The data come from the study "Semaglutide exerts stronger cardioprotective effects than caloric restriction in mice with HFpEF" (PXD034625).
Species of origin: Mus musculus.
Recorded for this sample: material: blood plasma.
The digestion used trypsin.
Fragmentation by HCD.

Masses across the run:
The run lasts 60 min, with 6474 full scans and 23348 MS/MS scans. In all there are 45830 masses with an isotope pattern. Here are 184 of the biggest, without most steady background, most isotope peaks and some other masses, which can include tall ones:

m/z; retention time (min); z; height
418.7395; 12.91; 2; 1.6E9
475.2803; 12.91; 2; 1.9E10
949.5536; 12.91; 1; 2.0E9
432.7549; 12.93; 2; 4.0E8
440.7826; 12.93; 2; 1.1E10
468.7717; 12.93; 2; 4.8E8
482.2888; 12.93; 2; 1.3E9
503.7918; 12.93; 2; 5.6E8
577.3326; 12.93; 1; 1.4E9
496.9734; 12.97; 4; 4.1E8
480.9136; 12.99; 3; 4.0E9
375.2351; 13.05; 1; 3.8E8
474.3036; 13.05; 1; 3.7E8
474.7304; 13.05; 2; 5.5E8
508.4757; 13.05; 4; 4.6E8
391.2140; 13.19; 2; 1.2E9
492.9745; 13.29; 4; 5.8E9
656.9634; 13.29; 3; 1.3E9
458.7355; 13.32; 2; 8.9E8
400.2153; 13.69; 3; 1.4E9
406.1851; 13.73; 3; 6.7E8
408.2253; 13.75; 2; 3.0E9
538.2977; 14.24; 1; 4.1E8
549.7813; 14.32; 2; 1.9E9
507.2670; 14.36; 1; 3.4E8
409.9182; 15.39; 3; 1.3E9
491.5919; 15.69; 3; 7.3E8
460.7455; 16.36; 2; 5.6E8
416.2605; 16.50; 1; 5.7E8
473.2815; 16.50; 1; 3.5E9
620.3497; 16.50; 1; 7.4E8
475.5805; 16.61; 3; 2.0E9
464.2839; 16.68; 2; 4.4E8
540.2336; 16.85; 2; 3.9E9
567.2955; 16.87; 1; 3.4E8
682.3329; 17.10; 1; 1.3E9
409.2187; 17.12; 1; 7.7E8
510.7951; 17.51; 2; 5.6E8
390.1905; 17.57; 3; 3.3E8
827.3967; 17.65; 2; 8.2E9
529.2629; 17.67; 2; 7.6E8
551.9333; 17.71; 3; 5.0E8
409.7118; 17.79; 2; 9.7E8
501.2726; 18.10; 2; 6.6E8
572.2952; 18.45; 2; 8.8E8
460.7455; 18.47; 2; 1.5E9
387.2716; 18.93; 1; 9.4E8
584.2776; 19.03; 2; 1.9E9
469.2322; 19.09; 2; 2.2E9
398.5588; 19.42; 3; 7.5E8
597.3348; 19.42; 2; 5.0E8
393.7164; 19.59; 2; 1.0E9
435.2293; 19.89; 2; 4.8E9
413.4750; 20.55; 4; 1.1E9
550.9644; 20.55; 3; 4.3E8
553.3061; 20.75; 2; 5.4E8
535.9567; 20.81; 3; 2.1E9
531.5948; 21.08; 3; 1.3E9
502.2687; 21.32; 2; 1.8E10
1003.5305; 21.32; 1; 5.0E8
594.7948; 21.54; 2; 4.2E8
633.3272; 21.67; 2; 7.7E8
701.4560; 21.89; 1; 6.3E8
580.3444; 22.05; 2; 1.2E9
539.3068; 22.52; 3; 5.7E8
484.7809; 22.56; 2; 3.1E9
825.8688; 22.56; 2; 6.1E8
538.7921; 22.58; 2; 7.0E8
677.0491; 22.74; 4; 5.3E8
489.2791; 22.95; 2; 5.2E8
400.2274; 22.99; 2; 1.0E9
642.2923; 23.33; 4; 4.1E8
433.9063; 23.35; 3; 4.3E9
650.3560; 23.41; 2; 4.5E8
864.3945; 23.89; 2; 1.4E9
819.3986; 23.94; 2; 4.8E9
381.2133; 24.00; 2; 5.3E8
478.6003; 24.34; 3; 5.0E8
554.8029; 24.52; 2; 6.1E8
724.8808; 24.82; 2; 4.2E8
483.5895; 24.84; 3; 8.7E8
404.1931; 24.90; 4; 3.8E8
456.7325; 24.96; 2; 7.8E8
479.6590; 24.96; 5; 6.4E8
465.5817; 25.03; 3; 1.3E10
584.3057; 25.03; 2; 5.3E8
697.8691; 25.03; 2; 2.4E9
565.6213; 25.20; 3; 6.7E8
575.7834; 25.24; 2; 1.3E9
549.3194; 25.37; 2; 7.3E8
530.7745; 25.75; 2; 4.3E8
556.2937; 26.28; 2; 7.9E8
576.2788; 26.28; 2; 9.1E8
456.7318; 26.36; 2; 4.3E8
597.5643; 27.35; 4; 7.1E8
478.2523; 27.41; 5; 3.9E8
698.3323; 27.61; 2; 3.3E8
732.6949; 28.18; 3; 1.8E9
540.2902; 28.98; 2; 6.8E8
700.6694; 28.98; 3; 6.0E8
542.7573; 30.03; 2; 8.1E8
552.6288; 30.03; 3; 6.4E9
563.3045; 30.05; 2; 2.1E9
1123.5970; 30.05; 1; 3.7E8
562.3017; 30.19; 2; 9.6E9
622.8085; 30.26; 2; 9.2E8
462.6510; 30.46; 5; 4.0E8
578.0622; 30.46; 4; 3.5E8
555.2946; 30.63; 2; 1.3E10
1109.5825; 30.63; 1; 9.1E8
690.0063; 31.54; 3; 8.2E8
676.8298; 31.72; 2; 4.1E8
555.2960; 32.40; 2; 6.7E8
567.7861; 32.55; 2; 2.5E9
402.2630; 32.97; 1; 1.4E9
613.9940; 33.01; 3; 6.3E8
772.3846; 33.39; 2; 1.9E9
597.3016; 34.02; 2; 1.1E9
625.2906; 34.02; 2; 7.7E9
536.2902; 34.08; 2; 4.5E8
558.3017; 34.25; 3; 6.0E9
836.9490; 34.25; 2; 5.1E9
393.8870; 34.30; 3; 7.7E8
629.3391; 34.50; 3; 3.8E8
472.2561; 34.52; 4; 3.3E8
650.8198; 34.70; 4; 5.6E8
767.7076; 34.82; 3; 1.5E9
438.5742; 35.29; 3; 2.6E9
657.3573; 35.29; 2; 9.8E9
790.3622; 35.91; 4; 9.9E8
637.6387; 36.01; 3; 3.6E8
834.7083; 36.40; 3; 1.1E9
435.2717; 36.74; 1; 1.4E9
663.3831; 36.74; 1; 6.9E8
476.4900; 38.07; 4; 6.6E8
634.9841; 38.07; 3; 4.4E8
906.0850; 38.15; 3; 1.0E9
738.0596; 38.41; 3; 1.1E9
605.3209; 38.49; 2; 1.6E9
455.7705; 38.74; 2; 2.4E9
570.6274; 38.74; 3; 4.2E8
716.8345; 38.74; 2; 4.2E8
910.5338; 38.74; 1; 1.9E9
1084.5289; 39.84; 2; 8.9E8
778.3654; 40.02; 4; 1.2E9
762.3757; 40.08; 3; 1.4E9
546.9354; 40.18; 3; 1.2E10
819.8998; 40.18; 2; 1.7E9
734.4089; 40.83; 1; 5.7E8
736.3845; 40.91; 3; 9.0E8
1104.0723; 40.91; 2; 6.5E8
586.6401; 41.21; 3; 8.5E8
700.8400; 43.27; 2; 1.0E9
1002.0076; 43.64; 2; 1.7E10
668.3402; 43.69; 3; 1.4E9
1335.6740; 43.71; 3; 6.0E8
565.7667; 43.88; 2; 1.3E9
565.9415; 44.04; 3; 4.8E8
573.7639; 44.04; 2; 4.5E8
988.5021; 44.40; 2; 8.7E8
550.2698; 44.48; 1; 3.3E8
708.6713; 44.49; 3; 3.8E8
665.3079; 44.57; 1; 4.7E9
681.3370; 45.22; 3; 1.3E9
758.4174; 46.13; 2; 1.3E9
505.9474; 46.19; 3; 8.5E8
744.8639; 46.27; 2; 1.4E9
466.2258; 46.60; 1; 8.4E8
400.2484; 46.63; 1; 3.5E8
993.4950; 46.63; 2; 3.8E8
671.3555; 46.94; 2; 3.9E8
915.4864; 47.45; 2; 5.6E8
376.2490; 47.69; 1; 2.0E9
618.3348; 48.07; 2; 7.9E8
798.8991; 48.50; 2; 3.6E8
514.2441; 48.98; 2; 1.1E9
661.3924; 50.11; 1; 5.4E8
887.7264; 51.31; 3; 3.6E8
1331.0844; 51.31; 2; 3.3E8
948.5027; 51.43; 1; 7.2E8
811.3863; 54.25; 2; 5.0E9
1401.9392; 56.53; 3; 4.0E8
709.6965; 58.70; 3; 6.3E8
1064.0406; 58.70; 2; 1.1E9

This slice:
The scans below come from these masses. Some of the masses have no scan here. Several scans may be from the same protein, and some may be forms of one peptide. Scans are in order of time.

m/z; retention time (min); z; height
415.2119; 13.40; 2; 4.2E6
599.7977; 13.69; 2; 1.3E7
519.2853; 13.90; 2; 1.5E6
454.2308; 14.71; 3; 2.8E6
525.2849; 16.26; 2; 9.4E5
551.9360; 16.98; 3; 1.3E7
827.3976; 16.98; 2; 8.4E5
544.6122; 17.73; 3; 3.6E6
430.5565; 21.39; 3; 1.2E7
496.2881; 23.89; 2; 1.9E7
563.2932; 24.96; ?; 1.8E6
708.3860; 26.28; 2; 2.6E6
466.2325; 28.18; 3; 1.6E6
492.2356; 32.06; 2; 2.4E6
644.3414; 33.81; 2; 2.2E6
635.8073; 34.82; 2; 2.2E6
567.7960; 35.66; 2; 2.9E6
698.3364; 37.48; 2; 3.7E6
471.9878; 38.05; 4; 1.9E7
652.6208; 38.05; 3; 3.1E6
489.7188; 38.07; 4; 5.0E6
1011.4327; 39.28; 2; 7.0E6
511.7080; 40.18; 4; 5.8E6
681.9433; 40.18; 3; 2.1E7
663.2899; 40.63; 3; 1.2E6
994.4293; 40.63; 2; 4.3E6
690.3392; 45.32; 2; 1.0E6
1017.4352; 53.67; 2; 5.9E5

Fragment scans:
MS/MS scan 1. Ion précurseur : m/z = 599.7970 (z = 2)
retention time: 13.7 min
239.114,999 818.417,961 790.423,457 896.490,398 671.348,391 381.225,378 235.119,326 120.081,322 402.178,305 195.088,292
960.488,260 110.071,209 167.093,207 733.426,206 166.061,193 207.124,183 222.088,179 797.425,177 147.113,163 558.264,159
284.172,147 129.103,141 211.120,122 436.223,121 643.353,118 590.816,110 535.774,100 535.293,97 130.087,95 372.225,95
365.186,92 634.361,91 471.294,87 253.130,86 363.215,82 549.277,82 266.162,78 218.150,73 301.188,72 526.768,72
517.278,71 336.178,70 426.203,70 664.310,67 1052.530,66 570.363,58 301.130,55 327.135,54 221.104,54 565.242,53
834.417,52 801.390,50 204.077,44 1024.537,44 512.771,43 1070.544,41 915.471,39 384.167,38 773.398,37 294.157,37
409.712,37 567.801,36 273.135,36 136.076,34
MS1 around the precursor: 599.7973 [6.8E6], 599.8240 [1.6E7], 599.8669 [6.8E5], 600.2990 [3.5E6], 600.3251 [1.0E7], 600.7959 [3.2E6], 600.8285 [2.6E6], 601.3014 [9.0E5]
Annotation:
m/z 147.113: y1 +K
m/z 218.150: y2 +A
m/z 365.186: y3 +M(ox)
m/z 436.223: y4 +A
m/z 535.293: y5 +V
m/z 634.361: y6 +V
m/z 797.425: y7 +Y
m/z 960.488: y8 +Y
m/z 549.277: y9^2 +H
m/z 239.114: b2 +TH
m/z 402.178: b3 +Y
m/z 565.242: b4 +Y
m/z 664.310: b5 +V
m/z 834.417: b7 +VA
m/z 129.103: y1-H2O
m/z 130.087: y1-NH3
m/z 301.188: y3-CH4SO
m/z 372.225: y4-CH4SO
m/z 471.294: y5-CH4SO
m/z 570.363: y6-CH4SO
m/z 733.426: y7-CH4SO
m/z 896.490: y8-CH4SO
m/z 517.278: y9-CH4SO^2
m/z 221.104: b2-H2O
m/z 384.167: b3-H2O
m/z 211.120: a2
m/z 567.801: precursor-CH4SO^2
m/z 426.203: int YYV
m/z 110.071: imm. H
m/z 136.076: imm. Y
Plausible peptides: {"THYYVVAM(ox)AK": "90%"}
Likely co-fragmented peptide: RDTANLFPHK/2 at m/z 599.82, with y2 284.172, y3 381.225, b5 558.264, b6 671.348, b7 818.417, b8 915.471, b9 1052.530

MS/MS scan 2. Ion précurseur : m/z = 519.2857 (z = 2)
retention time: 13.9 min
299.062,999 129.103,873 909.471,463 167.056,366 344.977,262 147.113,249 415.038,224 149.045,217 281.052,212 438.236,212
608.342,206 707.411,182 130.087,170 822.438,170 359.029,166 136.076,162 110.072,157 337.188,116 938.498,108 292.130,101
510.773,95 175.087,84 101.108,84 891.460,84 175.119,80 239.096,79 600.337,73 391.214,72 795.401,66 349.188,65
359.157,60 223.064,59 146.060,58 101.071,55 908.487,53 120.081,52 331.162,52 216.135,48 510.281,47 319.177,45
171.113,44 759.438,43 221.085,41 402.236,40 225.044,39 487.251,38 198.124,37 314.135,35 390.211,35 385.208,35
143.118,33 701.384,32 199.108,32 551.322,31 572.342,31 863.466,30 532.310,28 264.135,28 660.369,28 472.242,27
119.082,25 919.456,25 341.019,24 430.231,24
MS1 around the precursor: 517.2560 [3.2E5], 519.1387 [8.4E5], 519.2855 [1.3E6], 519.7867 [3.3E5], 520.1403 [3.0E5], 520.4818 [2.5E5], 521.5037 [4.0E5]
Annotation:
m/z 147.113: y1 +K
m/z 337.188: y2 +W(kyn)
m/z 438.236: y3 +T
m/z 551.322: y4 +I
m/z 608.342: y5 +G
m/z 707.411: y6 +V
m/z 822.438: y7 +D
m/z 909.471: y8 +S
m/z 216.135: b2 +KS
m/z 331.162: b3 +D
m/z 430.231: b4 +V
m/z 487.251: b5 +G
m/z 600.337: b6 +I
m/z 701.384: b7 +T
m/z 891.460: b8 +W(kyn)
m/z 129.103: y1-H2O
m/z 130.087: y1-NH3
m/z 319.177: y2-H2O
m/z 198.124: b2-H2O
m/z 199.108: b2-NH3
m/z 314.135: b3-NH3
m/z 101.108: a1
m/z 402.236: a4
m/z 572.342: a6
m/z 863.466: a8
m/z 510.281: precursor-H2O^2
m/z 510.773: precursor-NH3^2
m/z 359.157: int SDVG
m/z 385.208: int DVGI
Plausible peptides: {"KSDVGITW(kyn)K": "90%"}

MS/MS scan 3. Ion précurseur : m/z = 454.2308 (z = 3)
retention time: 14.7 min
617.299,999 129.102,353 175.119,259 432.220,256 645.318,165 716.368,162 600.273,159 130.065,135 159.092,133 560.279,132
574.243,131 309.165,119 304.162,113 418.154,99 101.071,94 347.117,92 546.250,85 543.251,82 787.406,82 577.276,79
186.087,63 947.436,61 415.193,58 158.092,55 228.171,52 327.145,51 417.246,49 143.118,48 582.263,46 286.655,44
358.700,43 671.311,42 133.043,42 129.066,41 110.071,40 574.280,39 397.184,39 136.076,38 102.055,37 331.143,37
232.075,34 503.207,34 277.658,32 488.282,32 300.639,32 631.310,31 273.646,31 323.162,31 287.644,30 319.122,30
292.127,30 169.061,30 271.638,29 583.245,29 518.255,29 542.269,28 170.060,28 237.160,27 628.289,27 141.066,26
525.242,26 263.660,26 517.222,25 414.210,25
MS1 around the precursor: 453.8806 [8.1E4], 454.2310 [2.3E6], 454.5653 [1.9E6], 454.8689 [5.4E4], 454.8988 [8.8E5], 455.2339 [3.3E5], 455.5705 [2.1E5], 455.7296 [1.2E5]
Annotation:
m/z 175.119: y1 +R
m/z 304.162: y2 +E
m/z 432.220: y3 +Q
m/z 560.279: y4 +Q
m/z 617.299: y5 +G
m/z 716.368: y6 +V
m/z 787.406: y7 +A
m/z 947.436: y8 +C(cam)
m/z 631.310: y10^2 +KW
m/z 228.171: b2 +VK
m/z 574.280: b4 +WC(cam)
m/z 287.644: b4^2
m/z 645.318: b5 +A
m/z 323.162: b5^2
m/z 158.092: y1-NH3
m/z 414.210: y3-H2O
m/z 415.193: y3-NH3
m/z 542.269: y4-H2O
m/z 543.251: y4-NH3
m/z 271.638: y4-H2O^2
m/z 600.273: y5-NH3
m/z 300.639: y5-NH3^2
m/z 628.289: b5-NH3
m/z 186.087: int GQ
m/z 232.075: int C(cam)A
m/z 319.122: int WC(cam)-CO
m/z 331.143: int C(cam)AV
m/z 347.117: int WC(cam)
m/z 418.154: int WC(cam)A
m/z 517.222: int WC(cam)AV
m/z 546.250: int KWC(cam)A
m/z 101.071: imm. Q
m/z 102.055: imm. E
m/z 133.043: imm. C(cam)
m/z 159.092: imm. W
Plausible peptides: {"VKWC(cam)AVGQQER": "99%"}

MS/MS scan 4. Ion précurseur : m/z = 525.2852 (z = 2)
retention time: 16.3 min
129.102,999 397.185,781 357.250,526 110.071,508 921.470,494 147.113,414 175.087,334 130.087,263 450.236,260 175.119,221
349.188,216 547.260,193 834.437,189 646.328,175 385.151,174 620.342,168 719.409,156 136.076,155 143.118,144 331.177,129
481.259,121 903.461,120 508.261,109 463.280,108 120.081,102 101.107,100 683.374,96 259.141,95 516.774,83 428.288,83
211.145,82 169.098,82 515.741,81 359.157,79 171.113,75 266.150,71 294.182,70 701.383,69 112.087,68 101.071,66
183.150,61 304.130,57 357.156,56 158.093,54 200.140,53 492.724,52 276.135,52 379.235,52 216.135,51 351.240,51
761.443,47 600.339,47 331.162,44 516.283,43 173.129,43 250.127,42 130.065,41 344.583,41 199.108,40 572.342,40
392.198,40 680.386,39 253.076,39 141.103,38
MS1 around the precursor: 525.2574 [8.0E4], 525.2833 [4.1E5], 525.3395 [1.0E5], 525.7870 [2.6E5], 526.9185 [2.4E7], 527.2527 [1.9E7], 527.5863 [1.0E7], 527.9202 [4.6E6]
Against scan 2, this peptide measures about 12.00 Da heavier. Recurring here: scan 2's b2, b3, b6, b7 and y1. Shifted by that mass: scan 2's b8 to 903.461, y2 to 349.188, y3 to 450.236, y5 to 620.342, y6 to 719.409.
Annotation:
m/z 147.113: y1 +K
m/z 349.188: y2 +W(ox)
m/z 450.236: y3 +T
m/z 620.342: y5 +GI
m/z 719.409: y6 +V
m/z 834.437: y7 +D
m/z 921.470: y8 +S
m/z 216.135: b2 +KS
m/z 331.162: b3 +D
m/z 600.339: b6 +VGI
m/z 701.383: b7 +T
m/z 903.461: b8 +W(ox)
m/z 129.102: y1-H2O
m/z 130.087: y1-NH3
m/z 331.177: y2-H2O
m/z 199.108: b2-NH3
m/z 683.374: b7-H2O
m/z 101.107: a1
m/z 572.342: a6
m/z 516.283: precursor-H2O^2
m/z 516.774: precursor-NH3^2
m/z 359.157: int SDVG
Plausible peptides: {"KSDVGITW(ox)K": "90%"}

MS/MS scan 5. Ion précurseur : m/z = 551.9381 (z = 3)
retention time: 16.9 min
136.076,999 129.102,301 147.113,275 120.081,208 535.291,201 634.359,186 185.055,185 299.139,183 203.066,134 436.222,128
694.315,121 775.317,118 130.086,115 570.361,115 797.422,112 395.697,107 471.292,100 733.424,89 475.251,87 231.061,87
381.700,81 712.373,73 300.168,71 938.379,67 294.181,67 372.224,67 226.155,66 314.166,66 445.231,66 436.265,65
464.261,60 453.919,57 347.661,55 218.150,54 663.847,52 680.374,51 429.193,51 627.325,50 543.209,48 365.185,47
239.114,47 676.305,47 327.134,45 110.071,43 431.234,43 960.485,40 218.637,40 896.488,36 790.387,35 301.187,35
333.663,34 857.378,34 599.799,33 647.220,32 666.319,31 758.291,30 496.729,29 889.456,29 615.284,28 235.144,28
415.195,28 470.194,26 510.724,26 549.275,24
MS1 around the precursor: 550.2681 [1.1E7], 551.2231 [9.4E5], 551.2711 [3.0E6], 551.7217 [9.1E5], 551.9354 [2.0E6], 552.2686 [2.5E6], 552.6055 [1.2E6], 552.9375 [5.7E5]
Relative to scan 1, the neutral mass is about 455.21 Da heavier. The peaks in common include that scan's y2, y3, y4, y5, y6, y7, y8 and y9^2. Shifted by that mass: scan 1's b2 to 694.315 (b6 here), b3 to 857.378 (b7 here).
Annotation:
m/z 147.113: y1 +K
m/z 218.150: y2 +A
m/z 365.185: y3 +M(ox)
m/z 436.222: y4 +A
m/z 535.291: y5 +V
m/z 634.359: y6 +V
m/z 797.422: y7 +Y
m/z 960.485: y8 +Y
m/z 549.275: y9^2 +H
m/z 599.799: y10^2 +T
m/z 663.847: y11^2 +K
m/z 712.373: y12^2 +P
m/z 475.251: y12^3
m/z 231.061: b2 +DD
m/z 694.315: b6
m/z 347.661: b6^2
m/z 857.378: b7 +Y
m/z 429.193: b7^2
m/z 510.724: b8^2 +Y
m/z 129.102: y1-H2O
m/z 130.086: y1-NH3
m/z 301.187: y3-CH4SO
m/z 372.224: y4-CH4SO
m/z 471.292: y5-CH4SO
m/z 570.361: y6-CH4SO
m/z 733.424: y7-CH4SO
m/z 896.488: y8-CH4SO
m/z 680.374: y12-CH4SO^2
m/z 676.305: b6-H2O
m/z 203.066: a2
m/z 666.319: a6
m/z 226.155: int PK
m/z 239.114: int TH
m/z 299.139: int YY-CO
m/z 327.134: int YY
m/z 464.261: int PKTH
m/z 627.325: int PKTHY
m/z 790.387: int PKTHYY
m/z 110.071: imm. H
m/z 136.076: imm. Y
Plausible peptides: {"DDPKTHYYVVAM(ox)AK": "99%"}

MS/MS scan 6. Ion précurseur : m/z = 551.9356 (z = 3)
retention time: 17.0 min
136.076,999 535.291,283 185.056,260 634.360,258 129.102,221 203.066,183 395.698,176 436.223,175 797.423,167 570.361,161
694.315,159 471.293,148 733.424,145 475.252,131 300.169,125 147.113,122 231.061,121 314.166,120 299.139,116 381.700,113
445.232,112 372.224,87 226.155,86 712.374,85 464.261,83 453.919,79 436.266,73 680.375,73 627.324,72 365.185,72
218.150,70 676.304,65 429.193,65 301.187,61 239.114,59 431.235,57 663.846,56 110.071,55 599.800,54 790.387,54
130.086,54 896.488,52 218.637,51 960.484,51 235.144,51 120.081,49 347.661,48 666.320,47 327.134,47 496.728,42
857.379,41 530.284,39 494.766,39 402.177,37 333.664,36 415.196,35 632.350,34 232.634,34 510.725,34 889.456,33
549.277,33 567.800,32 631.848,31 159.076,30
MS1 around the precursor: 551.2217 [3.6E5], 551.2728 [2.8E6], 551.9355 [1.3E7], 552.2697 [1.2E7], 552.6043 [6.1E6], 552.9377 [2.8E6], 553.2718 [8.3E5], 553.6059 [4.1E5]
Same precursor as scan 5 and at about the same time. Shared peaks include that scan's y6, y7, y8, y9^2, y10^2, y11^2, y12^2 and y12^3.
Annotation:
m/z 147.113: y1 +K
m/z 218.150: y2 +A
m/z 365.185: y3 +M(ox)
m/z 436.223: y4 +A
m/z 535.291: y5 +V
m/z 634.360: y6 +V
m/z 797.423: y7 +Y
m/z 960.484: y8 +Y
m/z 549.277: y9^2 +H
m/z 599.800: y10^2 +T
m/z 663.846: y11^2 +K
m/z 712.374: y12^2 +P
m/z 475.252: y12^3
m/z 231.061: b2 +DD
m/z 694.315: b6
m/z 347.661: b6^2
m/z 857.379: b7 +Y
m/z 429.193: b7^2
m/z 510.725: b8^2 +Y
m/z 129.102: y1-H2O
m/z 130.086: y1-NH3
m/z 301.187: y3-CH4SO
m/z 372.224: y4-CH4SO
m/z 471.293: y5-CH4SO
m/z 570.361: y6-CH4SO
m/z 733.424: y7-CH4SO
m/z 896.488: y8-CH4SO
m/z 567.800: y10-CH4SO^2
m/z 631.848: y11-CH4SO^2
m/z 680.375: y12-CH4SO^2
m/z 676.304: b6-H2O
m/z 203.066: a2
m/z 666.320: a6
m/z 226.155: int PK
m/z 239.114: int TH
m/z 299.139: int YY-CO
m/z 327.134: int YY
m/z 402.177: int THY
m/z 464.261: int PKTH
m/z 627.324: int PKTHY
m/z 790.387: int PKTHYY
m/z 110.071: imm. H
m/z 136.076: imm. Y
m/z 632.350: y11-CH4SO^2+i
Plausible peptides: {"DDPKTHYYVVAM(ox)AK": "99%"}

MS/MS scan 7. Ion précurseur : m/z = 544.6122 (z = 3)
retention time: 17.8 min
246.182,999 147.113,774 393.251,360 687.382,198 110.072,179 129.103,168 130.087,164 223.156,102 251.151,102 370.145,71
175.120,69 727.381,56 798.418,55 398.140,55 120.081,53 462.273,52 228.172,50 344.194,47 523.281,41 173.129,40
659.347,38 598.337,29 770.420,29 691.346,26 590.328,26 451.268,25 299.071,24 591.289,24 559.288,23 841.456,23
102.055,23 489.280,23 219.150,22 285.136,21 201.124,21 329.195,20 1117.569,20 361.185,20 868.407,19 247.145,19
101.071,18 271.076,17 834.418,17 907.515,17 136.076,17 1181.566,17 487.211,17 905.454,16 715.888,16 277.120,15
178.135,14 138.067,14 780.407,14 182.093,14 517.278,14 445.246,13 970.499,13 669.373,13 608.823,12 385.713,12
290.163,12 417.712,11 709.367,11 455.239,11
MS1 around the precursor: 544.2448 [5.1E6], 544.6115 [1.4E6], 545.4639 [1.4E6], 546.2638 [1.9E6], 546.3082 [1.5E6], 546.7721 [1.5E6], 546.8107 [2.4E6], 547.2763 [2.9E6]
Annotation:
m/z 175.120: y1 +R
m/z 361.185: y3 +AD
m/z 489.280: y4 +K
m/z 590.328: y5 +T
m/z 687.382: y6 +P
m/z 344.194: y6^2
m/z 834.418: y7 +M(ox)
m/z 417.712: y7^2
m/z 905.454: y8 +A
m/z 1181.566: y10 +FE
m/z 591.289: y10^2
m/z 691.346: y12^2 +TV
m/z 251.151: b2 +HL
m/z 451.268: b4 +TV
m/z 598.337: b5 +F
m/z 727.381: b6 +E
m/z 798.418: b7 +A
m/z 669.373: y6-H2O
m/z 385.713: y7-CH4SO^2
m/z 841.456: y8-CH4SO
m/z 970.499: y9-CH4SO
m/z 1117.569: y10-CH4SO
m/z 559.288: y10-CH4SO^2
m/z 659.347: y12-CH4SO^2
m/z 709.367: b6-H2O
m/z 780.407: b7-H2O
m/z 223.156: a2
m/z 770.420: a7
m/z 523.281: precursor-CH4SO^3
m/z 102.055: imm. E
m/z 110.072: imm. H
m/z 120.081: imm. F
Plausible peptides: {"HLTVFEAM(ox)PTKADR": "99%"}

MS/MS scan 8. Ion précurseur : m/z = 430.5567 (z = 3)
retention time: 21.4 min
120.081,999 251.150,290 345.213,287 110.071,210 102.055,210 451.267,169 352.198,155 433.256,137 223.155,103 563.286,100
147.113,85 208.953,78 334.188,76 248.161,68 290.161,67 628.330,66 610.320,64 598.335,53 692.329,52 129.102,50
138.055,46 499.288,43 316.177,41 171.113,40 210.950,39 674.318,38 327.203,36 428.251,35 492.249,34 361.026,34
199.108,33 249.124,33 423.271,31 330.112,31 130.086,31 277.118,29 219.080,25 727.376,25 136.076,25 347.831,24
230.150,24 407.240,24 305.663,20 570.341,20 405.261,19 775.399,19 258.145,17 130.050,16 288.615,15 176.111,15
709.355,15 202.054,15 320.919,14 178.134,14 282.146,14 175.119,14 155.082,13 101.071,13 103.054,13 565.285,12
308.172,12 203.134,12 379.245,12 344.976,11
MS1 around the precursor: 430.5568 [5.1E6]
Against scan 7, this peptide measures about 342.17 Da lighter. Shared peaks include scan 7's b2, b4, b5 and b6. Moved by the same mass: that scan's y4 to 147.113 (y1 here), y5 to 248.161 (y2 here), y6 to 345.213 (y3 here), y7 to 492.249 (y4 here), y8 to 563.286 (y5 here).
Annotation:
m/z 147.113: y1 +K
m/z 248.161: y2 +T
m/z 345.213: y3 +P
m/z 492.249: y4 +M(ox)
m/z 563.286: y5 +A
m/z 282.146: y5^2
m/z 692.329: y6 +E
m/z 251.150: b2 +HL
m/z 352.198: b3 +T
m/z 451.267: b4 +V
m/z 598.335: b5 +F
m/z 727.376: b6 +E
m/z 129.102: y1-H2O
m/z 130.086: y1-NH3
m/z 230.150: y2-H2O
m/z 327.203: y3-H2O
m/z 428.251: y4-CH4SO
m/z 499.288: y5-CH4SO
m/z 628.330: y6-CH4SO
m/z 674.318: y6-H2O
m/z 775.399: y7-CH4SO
m/z 334.188: b3-H2O
m/z 433.256: b4-H2O
m/z 223.155: a2
m/z 423.271: a4
m/z 570.341: a5
m/z 171.113: int PT-CO
m/z 199.108: int PT
m/z 219.080: int AM(ox)
m/z 249.124: int FE-CO
m/z 277.118: int FE
m/z 102.055: imm. E
m/z 110.071: imm. H
m/z 120.081: imm. F
Plausible peptides: {"HLTVFEAM(ox)PTK": "99%"}

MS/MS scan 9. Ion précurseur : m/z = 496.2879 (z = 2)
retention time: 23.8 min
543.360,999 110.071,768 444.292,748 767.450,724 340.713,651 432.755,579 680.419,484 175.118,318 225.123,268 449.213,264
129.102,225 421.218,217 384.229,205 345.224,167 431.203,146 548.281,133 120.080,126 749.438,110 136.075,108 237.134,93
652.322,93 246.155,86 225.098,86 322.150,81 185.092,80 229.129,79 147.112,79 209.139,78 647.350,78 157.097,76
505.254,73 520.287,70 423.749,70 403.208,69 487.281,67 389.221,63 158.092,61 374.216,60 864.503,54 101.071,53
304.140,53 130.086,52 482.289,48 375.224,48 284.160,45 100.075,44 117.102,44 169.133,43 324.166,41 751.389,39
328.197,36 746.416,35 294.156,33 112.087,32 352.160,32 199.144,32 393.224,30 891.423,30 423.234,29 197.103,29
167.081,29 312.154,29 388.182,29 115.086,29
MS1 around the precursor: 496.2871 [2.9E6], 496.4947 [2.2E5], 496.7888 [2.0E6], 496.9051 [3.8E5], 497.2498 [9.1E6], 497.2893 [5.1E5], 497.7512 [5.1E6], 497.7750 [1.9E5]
Annotation:
m/z 175.118: y1 +R
m/z 246.155: y2 +A
m/z 345.224: y3 +V
m/z 444.292: y4 +V
m/z 543.360: y5 +V
m/z 680.419: y6 +H
m/z 340.713: y6^2
m/z 767.450: y7 +S
m/z 384.229: y7^2
m/z 864.503: y8 +P
m/z 432.755: y8^2
m/z 225.123: b2 +(fo)-VP
m/z 312.154: b3 +S
m/z 449.213: b4 +H
m/z 548.281: b5 +V
m/z 647.350: b6 +V
m/z 746.416: b7 +V
m/z 158.092: y1-NH3
m/z 229.129: y2-NH3
m/z 328.197: y3-NH3
m/z 749.438: y7-H2O
m/z 375.224: y7-H2O^2
m/z 423.749: y8-H2O^2
m/z 431.203: b4-H2O
m/z 100.075: a1
m/z 284.160: a3
m/z 421.218: a4
m/z 520.287: a5
m/z 487.281: precursor-H2O^2
m/z 157.097: int PS-CO
m/z 167.081: int PS-H2O
m/z 185.092: int PS
m/z 197.103: int SH-CO
m/z 199.144: int VV
m/z 209.139: int HV-CO
m/z 225.098: int SH
m/z 237.134: int HV
m/z 304.140: int PSH-H2O
m/z 322.150: int PSH
m/z 324.166: int SHV
m/z 423.234: int SHVV
m/z 110.071: imm. H
m/z 112.087: imm. R-NH3
Plausible peptides: {"(fo)-VPSHVVVAR": "90%"}

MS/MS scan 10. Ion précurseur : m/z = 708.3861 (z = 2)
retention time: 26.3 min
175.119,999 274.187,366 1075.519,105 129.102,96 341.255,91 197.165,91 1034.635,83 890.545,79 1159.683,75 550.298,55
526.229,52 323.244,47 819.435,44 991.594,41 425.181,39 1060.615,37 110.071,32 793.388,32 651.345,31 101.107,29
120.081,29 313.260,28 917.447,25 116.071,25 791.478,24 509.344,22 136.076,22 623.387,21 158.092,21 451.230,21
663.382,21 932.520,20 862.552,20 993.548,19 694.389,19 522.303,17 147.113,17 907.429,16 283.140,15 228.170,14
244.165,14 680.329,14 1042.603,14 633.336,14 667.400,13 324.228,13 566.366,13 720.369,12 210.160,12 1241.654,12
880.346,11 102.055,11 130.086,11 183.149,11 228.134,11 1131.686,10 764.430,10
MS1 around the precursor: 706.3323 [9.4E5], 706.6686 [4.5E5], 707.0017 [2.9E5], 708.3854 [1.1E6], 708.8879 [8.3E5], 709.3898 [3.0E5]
Annotation:
m/z 175.119: y1 +R
m/z 274.187: y2 +V
m/z 425.181: y3 +C(triox)
m/z 526.229: y4 +T
m/z 793.388: y7 +PAV
m/z 907.429: y9 +GG
m/z 1075.519: y11 +PA
m/z 228.170: b2 +KV
m/z 341.255: b3 +L
m/z 509.344: b5 +PA
m/z 566.366: b6 +G
m/z 623.387: b7 +G
m/z 791.478: b9 +PA
m/z 890.545: b10 +V
m/z 991.594: b11 +T
m/z 1241.654: b13 +C(triox)V
m/z 158.092: y1-NH3
m/z 210.160: b2-H2O
m/z 323.244: b3-H2O
m/z 324.228: b3-NH3
m/z 101.107: a1
m/z 313.260: a3
m/z 862.552: a10
m/z 283.140: int PAGG
m/z 451.230: int PAGGPA
Plausible peptides: {"KVLPAGGPAVTC(triox)VR": "90%"}

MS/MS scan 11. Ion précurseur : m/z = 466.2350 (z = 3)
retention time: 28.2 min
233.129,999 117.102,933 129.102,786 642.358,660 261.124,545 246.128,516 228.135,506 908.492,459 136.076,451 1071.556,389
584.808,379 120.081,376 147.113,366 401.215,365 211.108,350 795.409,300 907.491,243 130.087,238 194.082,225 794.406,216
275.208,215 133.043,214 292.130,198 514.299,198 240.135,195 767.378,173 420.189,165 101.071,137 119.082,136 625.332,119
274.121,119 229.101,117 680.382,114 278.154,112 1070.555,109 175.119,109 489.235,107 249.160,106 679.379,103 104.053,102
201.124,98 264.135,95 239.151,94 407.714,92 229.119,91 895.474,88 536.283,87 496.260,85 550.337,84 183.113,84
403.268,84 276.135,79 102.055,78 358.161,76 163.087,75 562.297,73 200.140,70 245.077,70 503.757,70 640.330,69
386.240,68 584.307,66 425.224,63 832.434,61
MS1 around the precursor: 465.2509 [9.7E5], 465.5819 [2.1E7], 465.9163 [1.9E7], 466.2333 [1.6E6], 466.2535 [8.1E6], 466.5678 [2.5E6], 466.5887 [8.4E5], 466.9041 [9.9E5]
Annotation:
m/z 147.113: y1 +K
m/z 278.154: y2 +M
m/z 425.224: y3 +F
m/z 496.260: y4 +A
m/z 767.378: y7 +GDV
m/z 895.474: y8 +K
m/z 562.297: y10^2 +VE
m/z 274.121: b2 +C(cam)L
m/z 129.102: y1-H2O
m/z 130.087: y1-NH3
m/z 503.757: y9-H2O^2
m/z 133.043: a1
m/z 246.128: a2
m/z 102.055: imm. E
m/z 104.053: imm. M
m/z 120.081: imm. F
Plausible peptides: {"C(cam)LVEKGDVAFMK": "99%"}
Likely co-fragmented peptide: VQPYLDEFQKK/3 at m/z 465.58, with b2 228.135, y2 275.208, y3 403.268, y4 550.337, y5 679.379, y6 794.406, y7 907.491, y8 1070.555

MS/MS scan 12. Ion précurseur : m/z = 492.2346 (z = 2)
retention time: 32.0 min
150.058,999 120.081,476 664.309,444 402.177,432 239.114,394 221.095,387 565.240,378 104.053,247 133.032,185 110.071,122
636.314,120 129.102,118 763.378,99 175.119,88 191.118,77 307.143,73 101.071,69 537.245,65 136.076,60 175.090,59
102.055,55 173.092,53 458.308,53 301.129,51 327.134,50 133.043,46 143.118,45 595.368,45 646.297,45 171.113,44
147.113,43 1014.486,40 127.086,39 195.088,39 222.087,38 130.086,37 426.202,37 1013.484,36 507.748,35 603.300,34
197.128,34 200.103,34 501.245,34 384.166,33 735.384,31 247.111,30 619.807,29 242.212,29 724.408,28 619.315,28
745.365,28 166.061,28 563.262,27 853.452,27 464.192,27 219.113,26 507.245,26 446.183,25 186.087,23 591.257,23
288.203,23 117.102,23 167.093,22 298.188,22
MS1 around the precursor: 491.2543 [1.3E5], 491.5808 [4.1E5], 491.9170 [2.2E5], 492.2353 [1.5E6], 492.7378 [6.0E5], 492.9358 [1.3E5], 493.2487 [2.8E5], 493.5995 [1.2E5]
Relative to scan 1, this peptide measures about 215.12 Da lighter. Shared peaks include scan 1's b2, b3, b4 and b5. Shifted by that mass: that scan's y3 to 150.058 (y1 here), y4 to 221.095 (y2 here), y8 to 745.365 (y6 here).
Annotation:
m/z 150.058: y1 +M
m/z 221.095: y2 +A
m/z 745.365: y6
m/z 239.114: b2 +TH
m/z 402.177: b3 +Y
m/z 565.240: b4 +Y
m/z 664.309: b5 +V
m/z 763.378: b6 +V
m/z 384.166: b3-H2O
m/z 646.297: b5-H2O
m/z 537.245: a4
m/z 636.314: a5
m/z 735.384: a6
m/z 143.118: int VA-CO
m/z 171.113: int VA
m/z 301.129: int HY
m/z 327.134: int YY
m/z 426.202: int YYV
m/z 464.192: int HYY
m/z 563.262: int HYYV
m/z 104.053: imm. M
m/z 110.071: imm. H
m/z 136.076: imm. Y
Plausible peptides: {"THYYVVAM": "99%"}

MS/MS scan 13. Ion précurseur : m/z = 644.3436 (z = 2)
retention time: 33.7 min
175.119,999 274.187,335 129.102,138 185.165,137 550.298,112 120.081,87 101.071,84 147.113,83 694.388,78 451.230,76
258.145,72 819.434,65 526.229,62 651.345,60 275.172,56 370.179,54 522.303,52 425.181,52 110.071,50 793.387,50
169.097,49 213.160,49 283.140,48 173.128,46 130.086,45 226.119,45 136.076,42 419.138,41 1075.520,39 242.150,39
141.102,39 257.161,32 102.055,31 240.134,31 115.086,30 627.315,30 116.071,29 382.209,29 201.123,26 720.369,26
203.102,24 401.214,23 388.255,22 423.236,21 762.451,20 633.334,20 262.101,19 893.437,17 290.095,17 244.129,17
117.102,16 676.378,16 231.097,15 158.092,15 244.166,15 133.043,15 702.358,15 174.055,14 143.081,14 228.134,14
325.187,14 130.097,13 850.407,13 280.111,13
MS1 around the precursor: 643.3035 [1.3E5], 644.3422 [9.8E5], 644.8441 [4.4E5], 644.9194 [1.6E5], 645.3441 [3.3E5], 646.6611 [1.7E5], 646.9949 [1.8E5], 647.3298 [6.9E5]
Compared with scan 10, this peptide measures about 128.09 Da lighter. The peaks in common include scan 10's y1, y2, y3, y4, y7 and y11. Shifted by that mass: that scan's b10 to 762.451 (b9 here).
Annotation:
m/z 175.119: y1 +R
m/z 274.187: y2 +V
m/z 425.181: y3 +C(triox)
m/z 526.229: y4 +T
m/z 793.387: y7 +PAV
m/z 850.407: y8 +G
m/z 1075.520: y11 +PAG
m/z 213.160: b2 +VL
m/z 762.451: b9
m/z 158.092: y1-NH3
m/z 257.161: y2-NH3
m/z 185.165: a2
m/z 141.102: int PA-CO
m/z 169.097: int PA
m/z 173.128: int VT-CO
m/z 201.123: int VT
m/z 226.119: int PAG
m/z 283.140: int PAGG
m/z 325.187: int GPAV
m/z 451.230: int PAGGPA
Plausible peptides: {"VLPAGGPAVTC(triox)VR": "90%"}

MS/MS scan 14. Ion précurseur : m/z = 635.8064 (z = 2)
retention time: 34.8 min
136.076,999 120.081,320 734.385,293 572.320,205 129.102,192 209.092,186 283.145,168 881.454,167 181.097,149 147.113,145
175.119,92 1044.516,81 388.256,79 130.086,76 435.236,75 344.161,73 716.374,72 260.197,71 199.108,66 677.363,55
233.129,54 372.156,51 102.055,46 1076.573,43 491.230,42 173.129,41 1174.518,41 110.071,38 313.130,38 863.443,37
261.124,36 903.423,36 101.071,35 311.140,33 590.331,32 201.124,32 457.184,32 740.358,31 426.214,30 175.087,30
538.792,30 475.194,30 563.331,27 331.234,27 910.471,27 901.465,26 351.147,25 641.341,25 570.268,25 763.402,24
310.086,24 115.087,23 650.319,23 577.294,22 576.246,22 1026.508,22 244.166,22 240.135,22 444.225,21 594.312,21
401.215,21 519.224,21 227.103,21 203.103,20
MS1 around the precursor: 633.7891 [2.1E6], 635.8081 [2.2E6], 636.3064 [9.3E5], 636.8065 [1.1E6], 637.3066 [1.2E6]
Annotation:
m/z 147.113: y1 +K
m/z 260.197: y2 +L
m/z 331.234: y3 +A
m/z 388.256: y4 +G
m/z 590.331: y5 +W(ox)
m/z 677.363: y6 +S
m/z 734.385: y7 +G
m/z 881.454: y8 +F
m/z 1044.516: y9 +Y
m/z 227.103: b2 +EP
m/z 129.102: y1-H2O
m/z 130.086: y1-NH3
m/z 716.374: y7-H2O
m/z 863.443: y8-H2O
m/z 1026.508: y9-H2O
m/z 209.092: b2-H2O
m/z 372.156: b3-H2O
m/z 519.224: b4-H2O
m/z 576.246: b5-H2O
m/z 102.055: a1
m/z 199.108: a2
m/z 233.129: int PY-CO
m/z 261.124: int PY
m/z 283.145: int YF-CO
m/z 311.140: int YF
m/z 444.225: int W(ox)GAL
m/z 120.081: imm. F
m/z 136.076: imm. Y
Plausible peptides: {"EPYFGSW(ox)GALK": "90%"}

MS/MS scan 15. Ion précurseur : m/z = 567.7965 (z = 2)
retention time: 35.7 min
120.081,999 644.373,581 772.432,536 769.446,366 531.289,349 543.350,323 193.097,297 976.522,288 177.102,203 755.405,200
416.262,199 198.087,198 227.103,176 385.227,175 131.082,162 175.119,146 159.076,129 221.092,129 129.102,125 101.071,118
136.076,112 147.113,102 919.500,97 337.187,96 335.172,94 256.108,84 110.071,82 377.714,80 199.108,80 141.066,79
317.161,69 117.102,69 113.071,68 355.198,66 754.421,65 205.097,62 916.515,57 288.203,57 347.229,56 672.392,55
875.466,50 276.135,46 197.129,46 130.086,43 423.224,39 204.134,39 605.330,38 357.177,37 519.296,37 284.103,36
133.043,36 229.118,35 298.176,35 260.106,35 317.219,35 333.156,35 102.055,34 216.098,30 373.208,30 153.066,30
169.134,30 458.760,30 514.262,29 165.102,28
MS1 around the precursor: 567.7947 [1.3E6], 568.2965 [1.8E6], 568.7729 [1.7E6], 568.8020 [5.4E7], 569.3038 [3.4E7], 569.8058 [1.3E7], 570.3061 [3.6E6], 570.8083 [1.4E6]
Annotation:
m/z 175.119: y1 +R
m/z 288.203: y2 +L
m/z 416.262: y3 +Q
m/z 531.289: y4 +N(deam)
m/z 644.373: y5 +L
m/z 772.432: y6 +Q
m/z 919.500: y7 +F
m/z 976.522: y8 +G
m/z 159.076: b2 +GT
m/z 216.098: b3 +G
m/z 514.262: y4-NH3
m/z 755.405: y6-NH3
m/z 141.066: b2-H2O
m/z 198.087: b3-H2O
m/z 131.082: a2
m/z 177.102: int GF-CO
m/z 205.097: int GF
m/z 229.118: int LN(deam)
m/z 276.135: int FQ
m/z 333.156: int GFQ
m/z 357.177: int QLN(deam)
m/z 101.071: imm. Q
m/z 120.081: imm. F
Plausible peptides: {"GTGFQLN(deam)QLR": "98%"}

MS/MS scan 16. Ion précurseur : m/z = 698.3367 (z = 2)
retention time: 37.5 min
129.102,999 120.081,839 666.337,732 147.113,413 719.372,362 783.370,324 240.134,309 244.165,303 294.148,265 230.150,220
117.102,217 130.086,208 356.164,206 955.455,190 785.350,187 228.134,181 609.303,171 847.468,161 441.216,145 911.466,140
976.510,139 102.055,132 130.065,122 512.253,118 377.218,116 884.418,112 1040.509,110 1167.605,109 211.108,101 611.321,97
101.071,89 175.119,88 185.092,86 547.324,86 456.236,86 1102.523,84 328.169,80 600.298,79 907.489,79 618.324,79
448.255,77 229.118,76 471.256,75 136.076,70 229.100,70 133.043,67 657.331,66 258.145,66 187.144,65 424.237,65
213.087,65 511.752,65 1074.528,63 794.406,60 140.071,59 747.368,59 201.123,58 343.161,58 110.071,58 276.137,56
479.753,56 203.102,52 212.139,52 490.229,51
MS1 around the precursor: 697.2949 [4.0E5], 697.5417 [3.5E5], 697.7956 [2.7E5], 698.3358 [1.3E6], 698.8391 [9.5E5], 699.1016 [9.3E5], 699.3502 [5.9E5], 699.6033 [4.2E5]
Annotation:
m/z 147.113: y1 +K
m/z 294.148: y2 +M(ox)
m/z 441.216: y3 +F
m/z 512.253: y4 +A
m/z 611.321: y5 +V
m/z 783.370: y7 +GD
m/z 911.466: y8 +K
m/z 456.236: y8^2
m/z 1040.509: y9 +E
m/z 356.164: b3 +C(pyrocam)LV
m/z 785.350: b7
m/z 884.418: b8 +V
m/z 955.455: b9 +A
m/z 1102.523: b10 +F
m/z 129.102: y1-H2O
m/z 130.086: y1-NH3
m/z 230.150: y2-CH4SO
m/z 276.137: y2-H2O
m/z 377.218: y3-CH4SO
m/z 448.255: y4-CH4SO
m/z 547.324: y5-CH4SO
m/z 719.372: y7-CH4SO
m/z 847.468: y8-CH4SO
m/z 424.237: y8-CH4SO^2
m/z 976.510: y9-CH4SO
m/z 511.752: y9-H2O^2
m/z 618.324: y11-NH3^2
m/z 229.100: a2
m/z 328.169: a3
m/z 1074.528: a10
m/z 666.337: precursor-CH4SO^2
m/z 343.161: int GDVA
m/z 102.055: imm. E
m/z 120.081: imm. F
Plausible peptides: {"C(pyrocam)LVEKGDVAFM(ox)K": "70%", "another sequence or form": "30%"}

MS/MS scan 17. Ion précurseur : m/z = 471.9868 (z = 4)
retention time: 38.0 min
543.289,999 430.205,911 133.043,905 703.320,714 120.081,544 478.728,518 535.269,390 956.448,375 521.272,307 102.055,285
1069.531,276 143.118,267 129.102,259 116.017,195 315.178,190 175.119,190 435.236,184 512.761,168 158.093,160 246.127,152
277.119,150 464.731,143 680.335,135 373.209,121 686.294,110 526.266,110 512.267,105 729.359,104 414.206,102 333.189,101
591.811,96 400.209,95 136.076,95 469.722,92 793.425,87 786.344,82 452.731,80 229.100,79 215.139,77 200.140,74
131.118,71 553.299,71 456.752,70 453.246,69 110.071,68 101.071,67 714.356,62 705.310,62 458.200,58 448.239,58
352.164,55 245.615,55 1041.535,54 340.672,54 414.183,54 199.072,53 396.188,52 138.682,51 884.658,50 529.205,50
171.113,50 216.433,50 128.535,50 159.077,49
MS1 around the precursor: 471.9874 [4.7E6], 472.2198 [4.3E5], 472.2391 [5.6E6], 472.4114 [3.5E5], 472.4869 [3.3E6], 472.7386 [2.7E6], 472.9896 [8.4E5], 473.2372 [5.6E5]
Annotation:
m/z 175.119: y1 +R
m/z 333.189: y3 +GT
m/z 430.205: y4 +D(-h2o)
m/z 543.289: y5 +L
m/z 703.320: y6 +C(cam)
m/z 352.164: y6^2
m/z 171.113: b2 +GL
m/z 680.335: b6
m/z 340.672: b6^2
m/z 414.206: b7^2 +F
m/z 956.448: b8 +E
m/z 478.728: b8^2
m/z 1069.531: b9 +L
m/z 535.269: b9^2
m/z 591.811: b10^2 +L
m/z 158.093: y1-NH3
m/z 315.178: y3-H2O
m/z 526.266: y5-NH3
m/z 686.294: y6-NH3
m/z 469.722: b8-H2O^2
m/z 143.118: a2
m/z 1041.535: a9
m/z 159.077: int GT
m/z 277.119: int FE
m/z 529.205: int HEDF
m/z 102.055: imm. E
m/z 110.071: imm. H
m/z 120.081: imm. F
m/z 133.043: imm. C(cam)
Plausible peptides: {"GLKHEDFELLC(cam)LD(-h2o)GTR": "75%", "GLKHEDFELLC(cam)LDGT(-h2o)R": "15%"}
The doubt is over which residue is modified.

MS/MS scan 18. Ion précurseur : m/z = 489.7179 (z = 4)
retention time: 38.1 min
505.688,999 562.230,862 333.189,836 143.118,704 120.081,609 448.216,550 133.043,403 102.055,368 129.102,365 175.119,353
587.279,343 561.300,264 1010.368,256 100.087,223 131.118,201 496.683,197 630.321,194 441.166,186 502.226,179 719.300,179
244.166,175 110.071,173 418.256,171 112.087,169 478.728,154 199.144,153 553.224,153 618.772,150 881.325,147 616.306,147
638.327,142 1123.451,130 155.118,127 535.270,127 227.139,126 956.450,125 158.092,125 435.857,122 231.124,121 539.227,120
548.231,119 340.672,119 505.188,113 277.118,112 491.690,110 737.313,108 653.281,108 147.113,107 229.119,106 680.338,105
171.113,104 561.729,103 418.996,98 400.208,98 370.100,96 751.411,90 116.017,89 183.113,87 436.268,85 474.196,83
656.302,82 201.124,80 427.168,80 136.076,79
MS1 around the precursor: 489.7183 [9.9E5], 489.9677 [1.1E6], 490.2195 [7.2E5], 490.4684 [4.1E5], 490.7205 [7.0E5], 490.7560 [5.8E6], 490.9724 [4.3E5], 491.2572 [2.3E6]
Annotation:
m/z 175.119: y1 +R
m/z 333.189: y3 +GT
m/z 448.216: y4 +D
m/z 561.300: y5 +L
m/z 553.224: y13^3
m/z 171.113: b2 +GL
m/z 436.268: b4 +KH
m/z 680.338: b6 +ED
m/z 340.672: b6^2
m/z 505.188: b8^2 +FE(fe)
m/z 561.729: b9^2 +L
m/z 158.092: y1-NH3
m/z 418.256: b4-H2O
m/z 143.118: a2
m/z 102.055: imm. E
m/z 110.071: imm. H
m/z 112.087: imm. R-NH3
m/z 120.081: imm. F
m/z 133.043: imm. C(cam)
Plausible peptides: {"GLKHEDFELLC(cam)LDGTR with an iron(III) ion in place of three protons (+52.911 Da) (unlocalised)": "90%"}

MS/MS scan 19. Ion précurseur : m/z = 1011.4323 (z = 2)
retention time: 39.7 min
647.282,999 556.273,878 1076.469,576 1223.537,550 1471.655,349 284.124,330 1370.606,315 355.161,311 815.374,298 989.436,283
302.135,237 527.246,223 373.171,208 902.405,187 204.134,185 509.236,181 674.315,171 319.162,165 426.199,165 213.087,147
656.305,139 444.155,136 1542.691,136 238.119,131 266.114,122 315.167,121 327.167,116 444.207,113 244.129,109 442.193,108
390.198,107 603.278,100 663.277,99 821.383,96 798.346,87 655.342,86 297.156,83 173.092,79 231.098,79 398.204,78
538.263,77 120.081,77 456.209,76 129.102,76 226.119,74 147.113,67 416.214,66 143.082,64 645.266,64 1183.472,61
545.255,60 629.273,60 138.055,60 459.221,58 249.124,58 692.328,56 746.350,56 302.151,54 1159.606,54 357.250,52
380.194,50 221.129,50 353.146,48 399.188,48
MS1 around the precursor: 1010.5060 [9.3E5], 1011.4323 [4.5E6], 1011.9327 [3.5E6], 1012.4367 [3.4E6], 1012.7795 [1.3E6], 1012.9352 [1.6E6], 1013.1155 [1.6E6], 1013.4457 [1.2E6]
Annotation: none made
Plausible peptides: unassigned

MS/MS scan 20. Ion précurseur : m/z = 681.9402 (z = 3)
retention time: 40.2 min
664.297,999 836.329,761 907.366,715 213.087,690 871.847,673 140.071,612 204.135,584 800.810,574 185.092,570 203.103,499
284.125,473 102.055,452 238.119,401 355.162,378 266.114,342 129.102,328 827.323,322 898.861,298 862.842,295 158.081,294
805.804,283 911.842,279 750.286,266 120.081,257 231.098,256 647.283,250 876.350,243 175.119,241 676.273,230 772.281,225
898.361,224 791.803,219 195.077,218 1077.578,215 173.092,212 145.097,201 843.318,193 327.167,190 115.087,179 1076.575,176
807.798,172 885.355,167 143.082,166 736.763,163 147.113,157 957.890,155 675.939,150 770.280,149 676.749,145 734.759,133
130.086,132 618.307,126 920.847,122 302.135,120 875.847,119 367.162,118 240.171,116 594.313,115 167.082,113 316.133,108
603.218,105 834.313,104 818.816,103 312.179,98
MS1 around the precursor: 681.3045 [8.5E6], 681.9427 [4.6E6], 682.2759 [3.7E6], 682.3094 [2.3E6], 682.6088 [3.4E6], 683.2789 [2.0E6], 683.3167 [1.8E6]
Annotation:
m/z 147.113: y1 +K
m/z 204.135: y2 +G
m/z 603.218: y11^2
m/z 676.749: y12^2 +F
m/z 750.286: y13^2 +F
m/z 800.810: y14^2 +T
m/z 836.329: y15^2 +A
m/z 871.847: y16^2 +A
m/z 907.366: y17^2 +A
m/z 957.890: y18^2 +T
m/z 231.098: b2 +ET
m/z 302.135: b3 +A
m/z 129.102: y1-H2O
m/z 130.086: y1-NH3
m/z 791.803: y14-H2O^2
m/z 827.323: y15-H2O^2
m/z 862.842: y16-H2O^2
m/z 898.361: y17-H2O^2
m/z 213.087: b2-H2O
m/z 284.125: b3-H2O
m/z 355.162: b4-H2O
m/z 102.055: a1
m/z 203.103: a2
m/z 675.939: precursor-H2O^3
m/z 676.273: precursor-NH3^3
m/z 115.087: int AA-CO
m/z 143.082: int AA
m/z 145.097: int TA-CO
m/z 173.092: int TA
m/z 120.081: imm. F
m/z 898.861: y17-H2O^2+i
Plausible peptides: {"ETAAATFFSSSC(cam)VPC(cam)ADGK with a calcium ion in place of two protons (+37.947 Da); the site is not settled": "90%"}

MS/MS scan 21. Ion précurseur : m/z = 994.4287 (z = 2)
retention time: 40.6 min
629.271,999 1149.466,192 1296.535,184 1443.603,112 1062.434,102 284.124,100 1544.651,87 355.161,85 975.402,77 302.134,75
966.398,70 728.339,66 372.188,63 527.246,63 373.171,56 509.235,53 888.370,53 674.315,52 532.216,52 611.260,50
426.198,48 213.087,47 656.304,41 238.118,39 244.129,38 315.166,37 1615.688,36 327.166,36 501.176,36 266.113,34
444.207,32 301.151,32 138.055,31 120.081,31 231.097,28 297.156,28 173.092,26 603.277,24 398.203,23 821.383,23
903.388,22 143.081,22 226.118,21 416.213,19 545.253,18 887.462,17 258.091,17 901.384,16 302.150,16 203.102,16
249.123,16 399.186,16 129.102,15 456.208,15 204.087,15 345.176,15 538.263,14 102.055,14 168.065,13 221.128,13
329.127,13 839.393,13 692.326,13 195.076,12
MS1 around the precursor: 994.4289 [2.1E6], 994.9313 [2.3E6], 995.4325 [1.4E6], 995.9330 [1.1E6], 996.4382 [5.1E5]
Annotation:
m/z 301.151: y3 +D(-h2o)GK
m/z 372.188: y4 +A
m/z 532.216: y5 +C(cam)
m/z 629.271: y6 +P
m/z 728.339: y7 +V
m/z 888.370: y8 +C(cam)
m/z 975.402: y9 +S
m/z 1062.434: y10 +S
m/z 1149.466: y11 +S
m/z 1296.535: y12 +F
m/z 1443.603: y13 +F
m/z 1544.651: y14 +T
m/z 1615.688: y15 +A
m/z 231.097: b2 +ET
m/z 302.134: b3 +A
m/z 373.171: b4 +A
m/z 444.207: b5 +A
m/z 545.253: b6 +T
m/z 692.326: b7 +F
m/z 839.393: b8 +F
m/z 129.102: y1-H2O
m/z 611.260: y6-H2O
m/z 213.087: b2-H2O
m/z 284.124: b3-H2O
m/z 355.161: b4-H2O
m/z 426.198: b5-H2O
m/z 527.246: b6-H2O
m/z 674.315: b7-H2O
m/z 821.383: b8-H2O
m/z 102.055: a1
m/z 203.102: a2
m/z 345.176: a4
m/z 416.213: a5
m/z 143.081: int AA
m/z 173.092: int TA
m/z 221.128: int TF-CO
m/z 226.118: int TAA-H2O
m/z 244.129: int TAA
m/z 249.123: int TF
m/z 258.091: int PC(cam)
m/z 315.166: int TAAA
m/z 329.127: int PC(cam)A
m/z 120.081: imm. F
Plausible peptides: {"ETAAATFFSSSC(cam)VPC(cam)AD(-h2o)GK": "85%", "another sequence or form": "15%"}

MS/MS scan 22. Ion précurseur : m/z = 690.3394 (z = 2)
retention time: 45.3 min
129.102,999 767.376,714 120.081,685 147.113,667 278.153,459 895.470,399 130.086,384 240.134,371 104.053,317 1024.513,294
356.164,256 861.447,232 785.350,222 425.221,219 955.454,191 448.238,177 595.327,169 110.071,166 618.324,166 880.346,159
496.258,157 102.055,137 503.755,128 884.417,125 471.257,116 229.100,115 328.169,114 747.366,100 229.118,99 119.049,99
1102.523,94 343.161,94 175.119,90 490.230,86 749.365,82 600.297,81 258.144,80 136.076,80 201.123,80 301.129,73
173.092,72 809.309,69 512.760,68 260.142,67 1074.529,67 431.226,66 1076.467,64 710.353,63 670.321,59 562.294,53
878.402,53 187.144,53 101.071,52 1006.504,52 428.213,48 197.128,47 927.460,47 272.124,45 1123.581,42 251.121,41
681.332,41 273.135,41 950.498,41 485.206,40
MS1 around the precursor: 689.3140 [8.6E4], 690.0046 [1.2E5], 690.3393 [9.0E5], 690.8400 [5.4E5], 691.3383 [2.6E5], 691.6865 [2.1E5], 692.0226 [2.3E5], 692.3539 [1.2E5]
Relative to scan 11, this peptide measures about 17.02 Da lighter. Recurring here: scan 11's y1, y2, y3, y4, y7, y8 and y10^2.
Annotation:
m/z 147.113: y1 +K
m/z 278.153: y2 +M
m/z 425.221: y3 +F
m/z 496.258: y4 +A
m/z 595.327: y5 +V
m/z 710.353: y6 +D
m/z 767.376: y7 +G
m/z 895.470: y8 +K
m/z 448.238: y8^2
m/z 1024.513: y9 +E
m/z 512.760: y9^2
m/z 1123.581: y10 +V
m/z 562.294: y10^2
m/z 356.164: b3 +C(pyrocam)LV
m/z 485.206: b4 +E
m/z 670.321: b6 +KG
m/z 785.350: b7 +D
m/z 884.417: b8 +V
m/z 955.454: b9 +A
m/z 1102.523: b10 +F
m/z 129.102: y1-H2O
m/z 130.086: y1-NH3
m/z 260.142: y2-H2O
m/z 749.365: y7-H2O
m/z 1006.504: y9-H2O
m/z 503.755: y9-H2O^2
m/z 229.100: a2
m/z 328.169: a3
m/z 927.460: a9
m/z 1074.529: a10
m/z 681.332: precursor-H2O^2
m/z 201.123: int VE-CO
m/z 229.118: int VE
m/z 240.134: int EK-H2O
m/z 258.144: int EK
m/z 272.124: int GDV
m/z 343.161: int GDVA
m/z 102.055: imm. E
m/z 104.053: imm. M
m/z 120.081: imm. F
Plausible peptides: {"C(pyrocam)LVEKGDVAFMK": "75%", "another sequence or form": "25%"}

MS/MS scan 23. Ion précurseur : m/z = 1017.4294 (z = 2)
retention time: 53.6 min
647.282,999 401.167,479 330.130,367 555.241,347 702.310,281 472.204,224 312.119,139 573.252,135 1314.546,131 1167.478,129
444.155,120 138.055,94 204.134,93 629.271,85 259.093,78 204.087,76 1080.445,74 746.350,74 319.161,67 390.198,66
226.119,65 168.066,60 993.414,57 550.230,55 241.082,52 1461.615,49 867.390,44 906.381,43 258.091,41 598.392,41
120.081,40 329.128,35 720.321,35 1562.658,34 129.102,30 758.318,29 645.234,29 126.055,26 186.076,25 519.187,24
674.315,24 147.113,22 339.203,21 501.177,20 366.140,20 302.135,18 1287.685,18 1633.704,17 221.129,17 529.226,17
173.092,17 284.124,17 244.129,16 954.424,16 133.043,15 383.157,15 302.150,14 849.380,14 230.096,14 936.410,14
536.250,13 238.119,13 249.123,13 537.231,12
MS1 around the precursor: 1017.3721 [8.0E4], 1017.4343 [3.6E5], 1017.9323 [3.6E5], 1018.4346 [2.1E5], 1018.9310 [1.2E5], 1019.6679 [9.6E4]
Annotation:
m/z 147.113: y1 +K
m/z 204.134: y2 +G
m/z 319.161: y3 +D
m/z 390.198: y4 +A
m/z 550.230: y5 +C(cam)
m/z 647.282: y6 +P
m/z 746.350: y7 +V
m/z 906.381: y8 +C(cam)
m/z 993.414: y9 +S
m/z 1080.445: y10 +S
m/z 1167.478: y11 +S
m/z 1314.546: y12 +F
m/z 1461.615: y13 +F
m/z 1562.658: y14 +T
m/z 1633.704: y15 +A
m/z 259.093: b2 +(fo)-ET
m/z 330.130: b3 +A
m/z 401.167: b4 +A
m/z 472.204: b5 +A
m/z 573.252: b6 +T
m/z 720.321: b7 +F
m/z 867.390: b8 +F
m/z 954.424: b9 +S
m/z 129.102: y1-H2O
m/z 629.271: y6-H2O
m/z 241.082: b2-H2O
m/z 312.119: b3-H2O
m/z 383.157: b4-H2O
m/z 555.241: b6-H2O
m/z 702.310: b7-H2O
m/z 849.380: b8-H2O
m/z 936.410: b9-H2O
m/z 302.135: a3
m/z 173.092: int TA
m/z 221.129: int TF-CO
m/z 226.119: int TAA-H2O
m/z 230.096: int PC(cam)-CO
m/z 244.129: int TAA
m/z 249.123: int TF
m/z 258.091: int PC(cam)
m/z 329.128: int PC(cam)A
m/z 444.155: int PC(cam)AD
m/z 501.177: int PC(cam)ADG
m/z 120.081: imm. F
m/z 133.043: imm. C(cam)
Plausible peptides: {"(fo)-ETAAATFFSSSC(cam)VPC(cam)ADGK": "90%"}

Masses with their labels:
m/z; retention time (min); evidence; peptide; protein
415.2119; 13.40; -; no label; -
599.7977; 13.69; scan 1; THYYVVAM(ox)AK; Inhca
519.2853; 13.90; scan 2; KSDVGITW(kyn)K; Inhca
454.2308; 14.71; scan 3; VKWC(cam)AVGQQER; Inhca
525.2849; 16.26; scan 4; KSDVGITW(ox)K; Inhca
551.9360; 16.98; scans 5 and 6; DDPKTHYYVVAM(ox)AK; Inhca
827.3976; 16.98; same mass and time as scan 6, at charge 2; DDPKTHYYVVAM(ox)AK; Inhca
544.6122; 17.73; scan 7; HLTVFEAM(ox)PTKADR; Inhca
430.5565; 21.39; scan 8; HLTVFEAM(ox)PTK; Inhca
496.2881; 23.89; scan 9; (fo)-VPSHVVVAR; Inhca
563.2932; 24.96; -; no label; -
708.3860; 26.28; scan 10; KVLPAGGPAVTC(triox)VR; Inhca
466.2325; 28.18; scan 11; C(cam)LVEKGDVAFMK; Inhca
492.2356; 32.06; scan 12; THYYVVAM; Inhca
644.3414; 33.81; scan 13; VLPAGGPAVTC(triox)VR; Inhca
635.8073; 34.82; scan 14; EPYFGSW(ox)GALK; Inhca
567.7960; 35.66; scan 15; GTGFQLN(deam)QLR; Inhca
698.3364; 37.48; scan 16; C(pyrocam)LVEKGDVAFM(ox)K (uncertain); Inhca, if the peptide is right
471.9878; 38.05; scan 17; GLKHEDFELLC(cam)LD(-h2o)GTR (site uncertain); Inhca
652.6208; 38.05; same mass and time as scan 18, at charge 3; GLKHEDFELLC(cam)LDGTR + an iron(III) ion in place of three protons (+52.911 Da) (site open); Inhca
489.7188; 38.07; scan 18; GLKHEDFELLC(cam)LDGTR plus an iron(III) ion in place of three protons (+52.911 Da), site not determined; Inhca
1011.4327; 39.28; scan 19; no label; -
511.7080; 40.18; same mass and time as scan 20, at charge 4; ETAAATFFSSSC(cam)VPC(cam)ADGK plus a calcium ion in place of two protons (+37.947 Da), site not determined; Inhca
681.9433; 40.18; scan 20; ETAAATFFSSSC(cam)VPC(cam)ADGK + a calcium ion in place of two protons (+37.947 Da) (site open); Inhca
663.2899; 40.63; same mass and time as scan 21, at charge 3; ETAAATFFSSSC(cam)VPC(cam)AD(-h2o)GK; Inhca
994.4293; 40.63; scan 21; ETAAATFFSSSC(cam)VPC(cam)AD(-h2o)GK; Inhca
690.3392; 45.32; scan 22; C(pyrocam)LVEKGDVAFMK (uncertain); Inhca, if the peptide is right
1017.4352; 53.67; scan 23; (fo)-ETAAATFFSSSC(cam)VPC(cam)ADGK; Inhca

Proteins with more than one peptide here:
- Scans 1, 2, 3, 4, 5, 6, 7, 8, 9, 10, 11, 12, 13, 14, 15, 17, 18, 20, 21 and 23: 15 peptides of Inhibitor of carbonic anhydrase (Inhca, Q9DBD0). These scans cover residues 47-60, 108-121, 123-132, 161-179, 202-212, 226-239, 265-273, 355-365, 454-462, 545-556 and 575-590 of its 700 residues. Scans 16 and 22 may belong here too.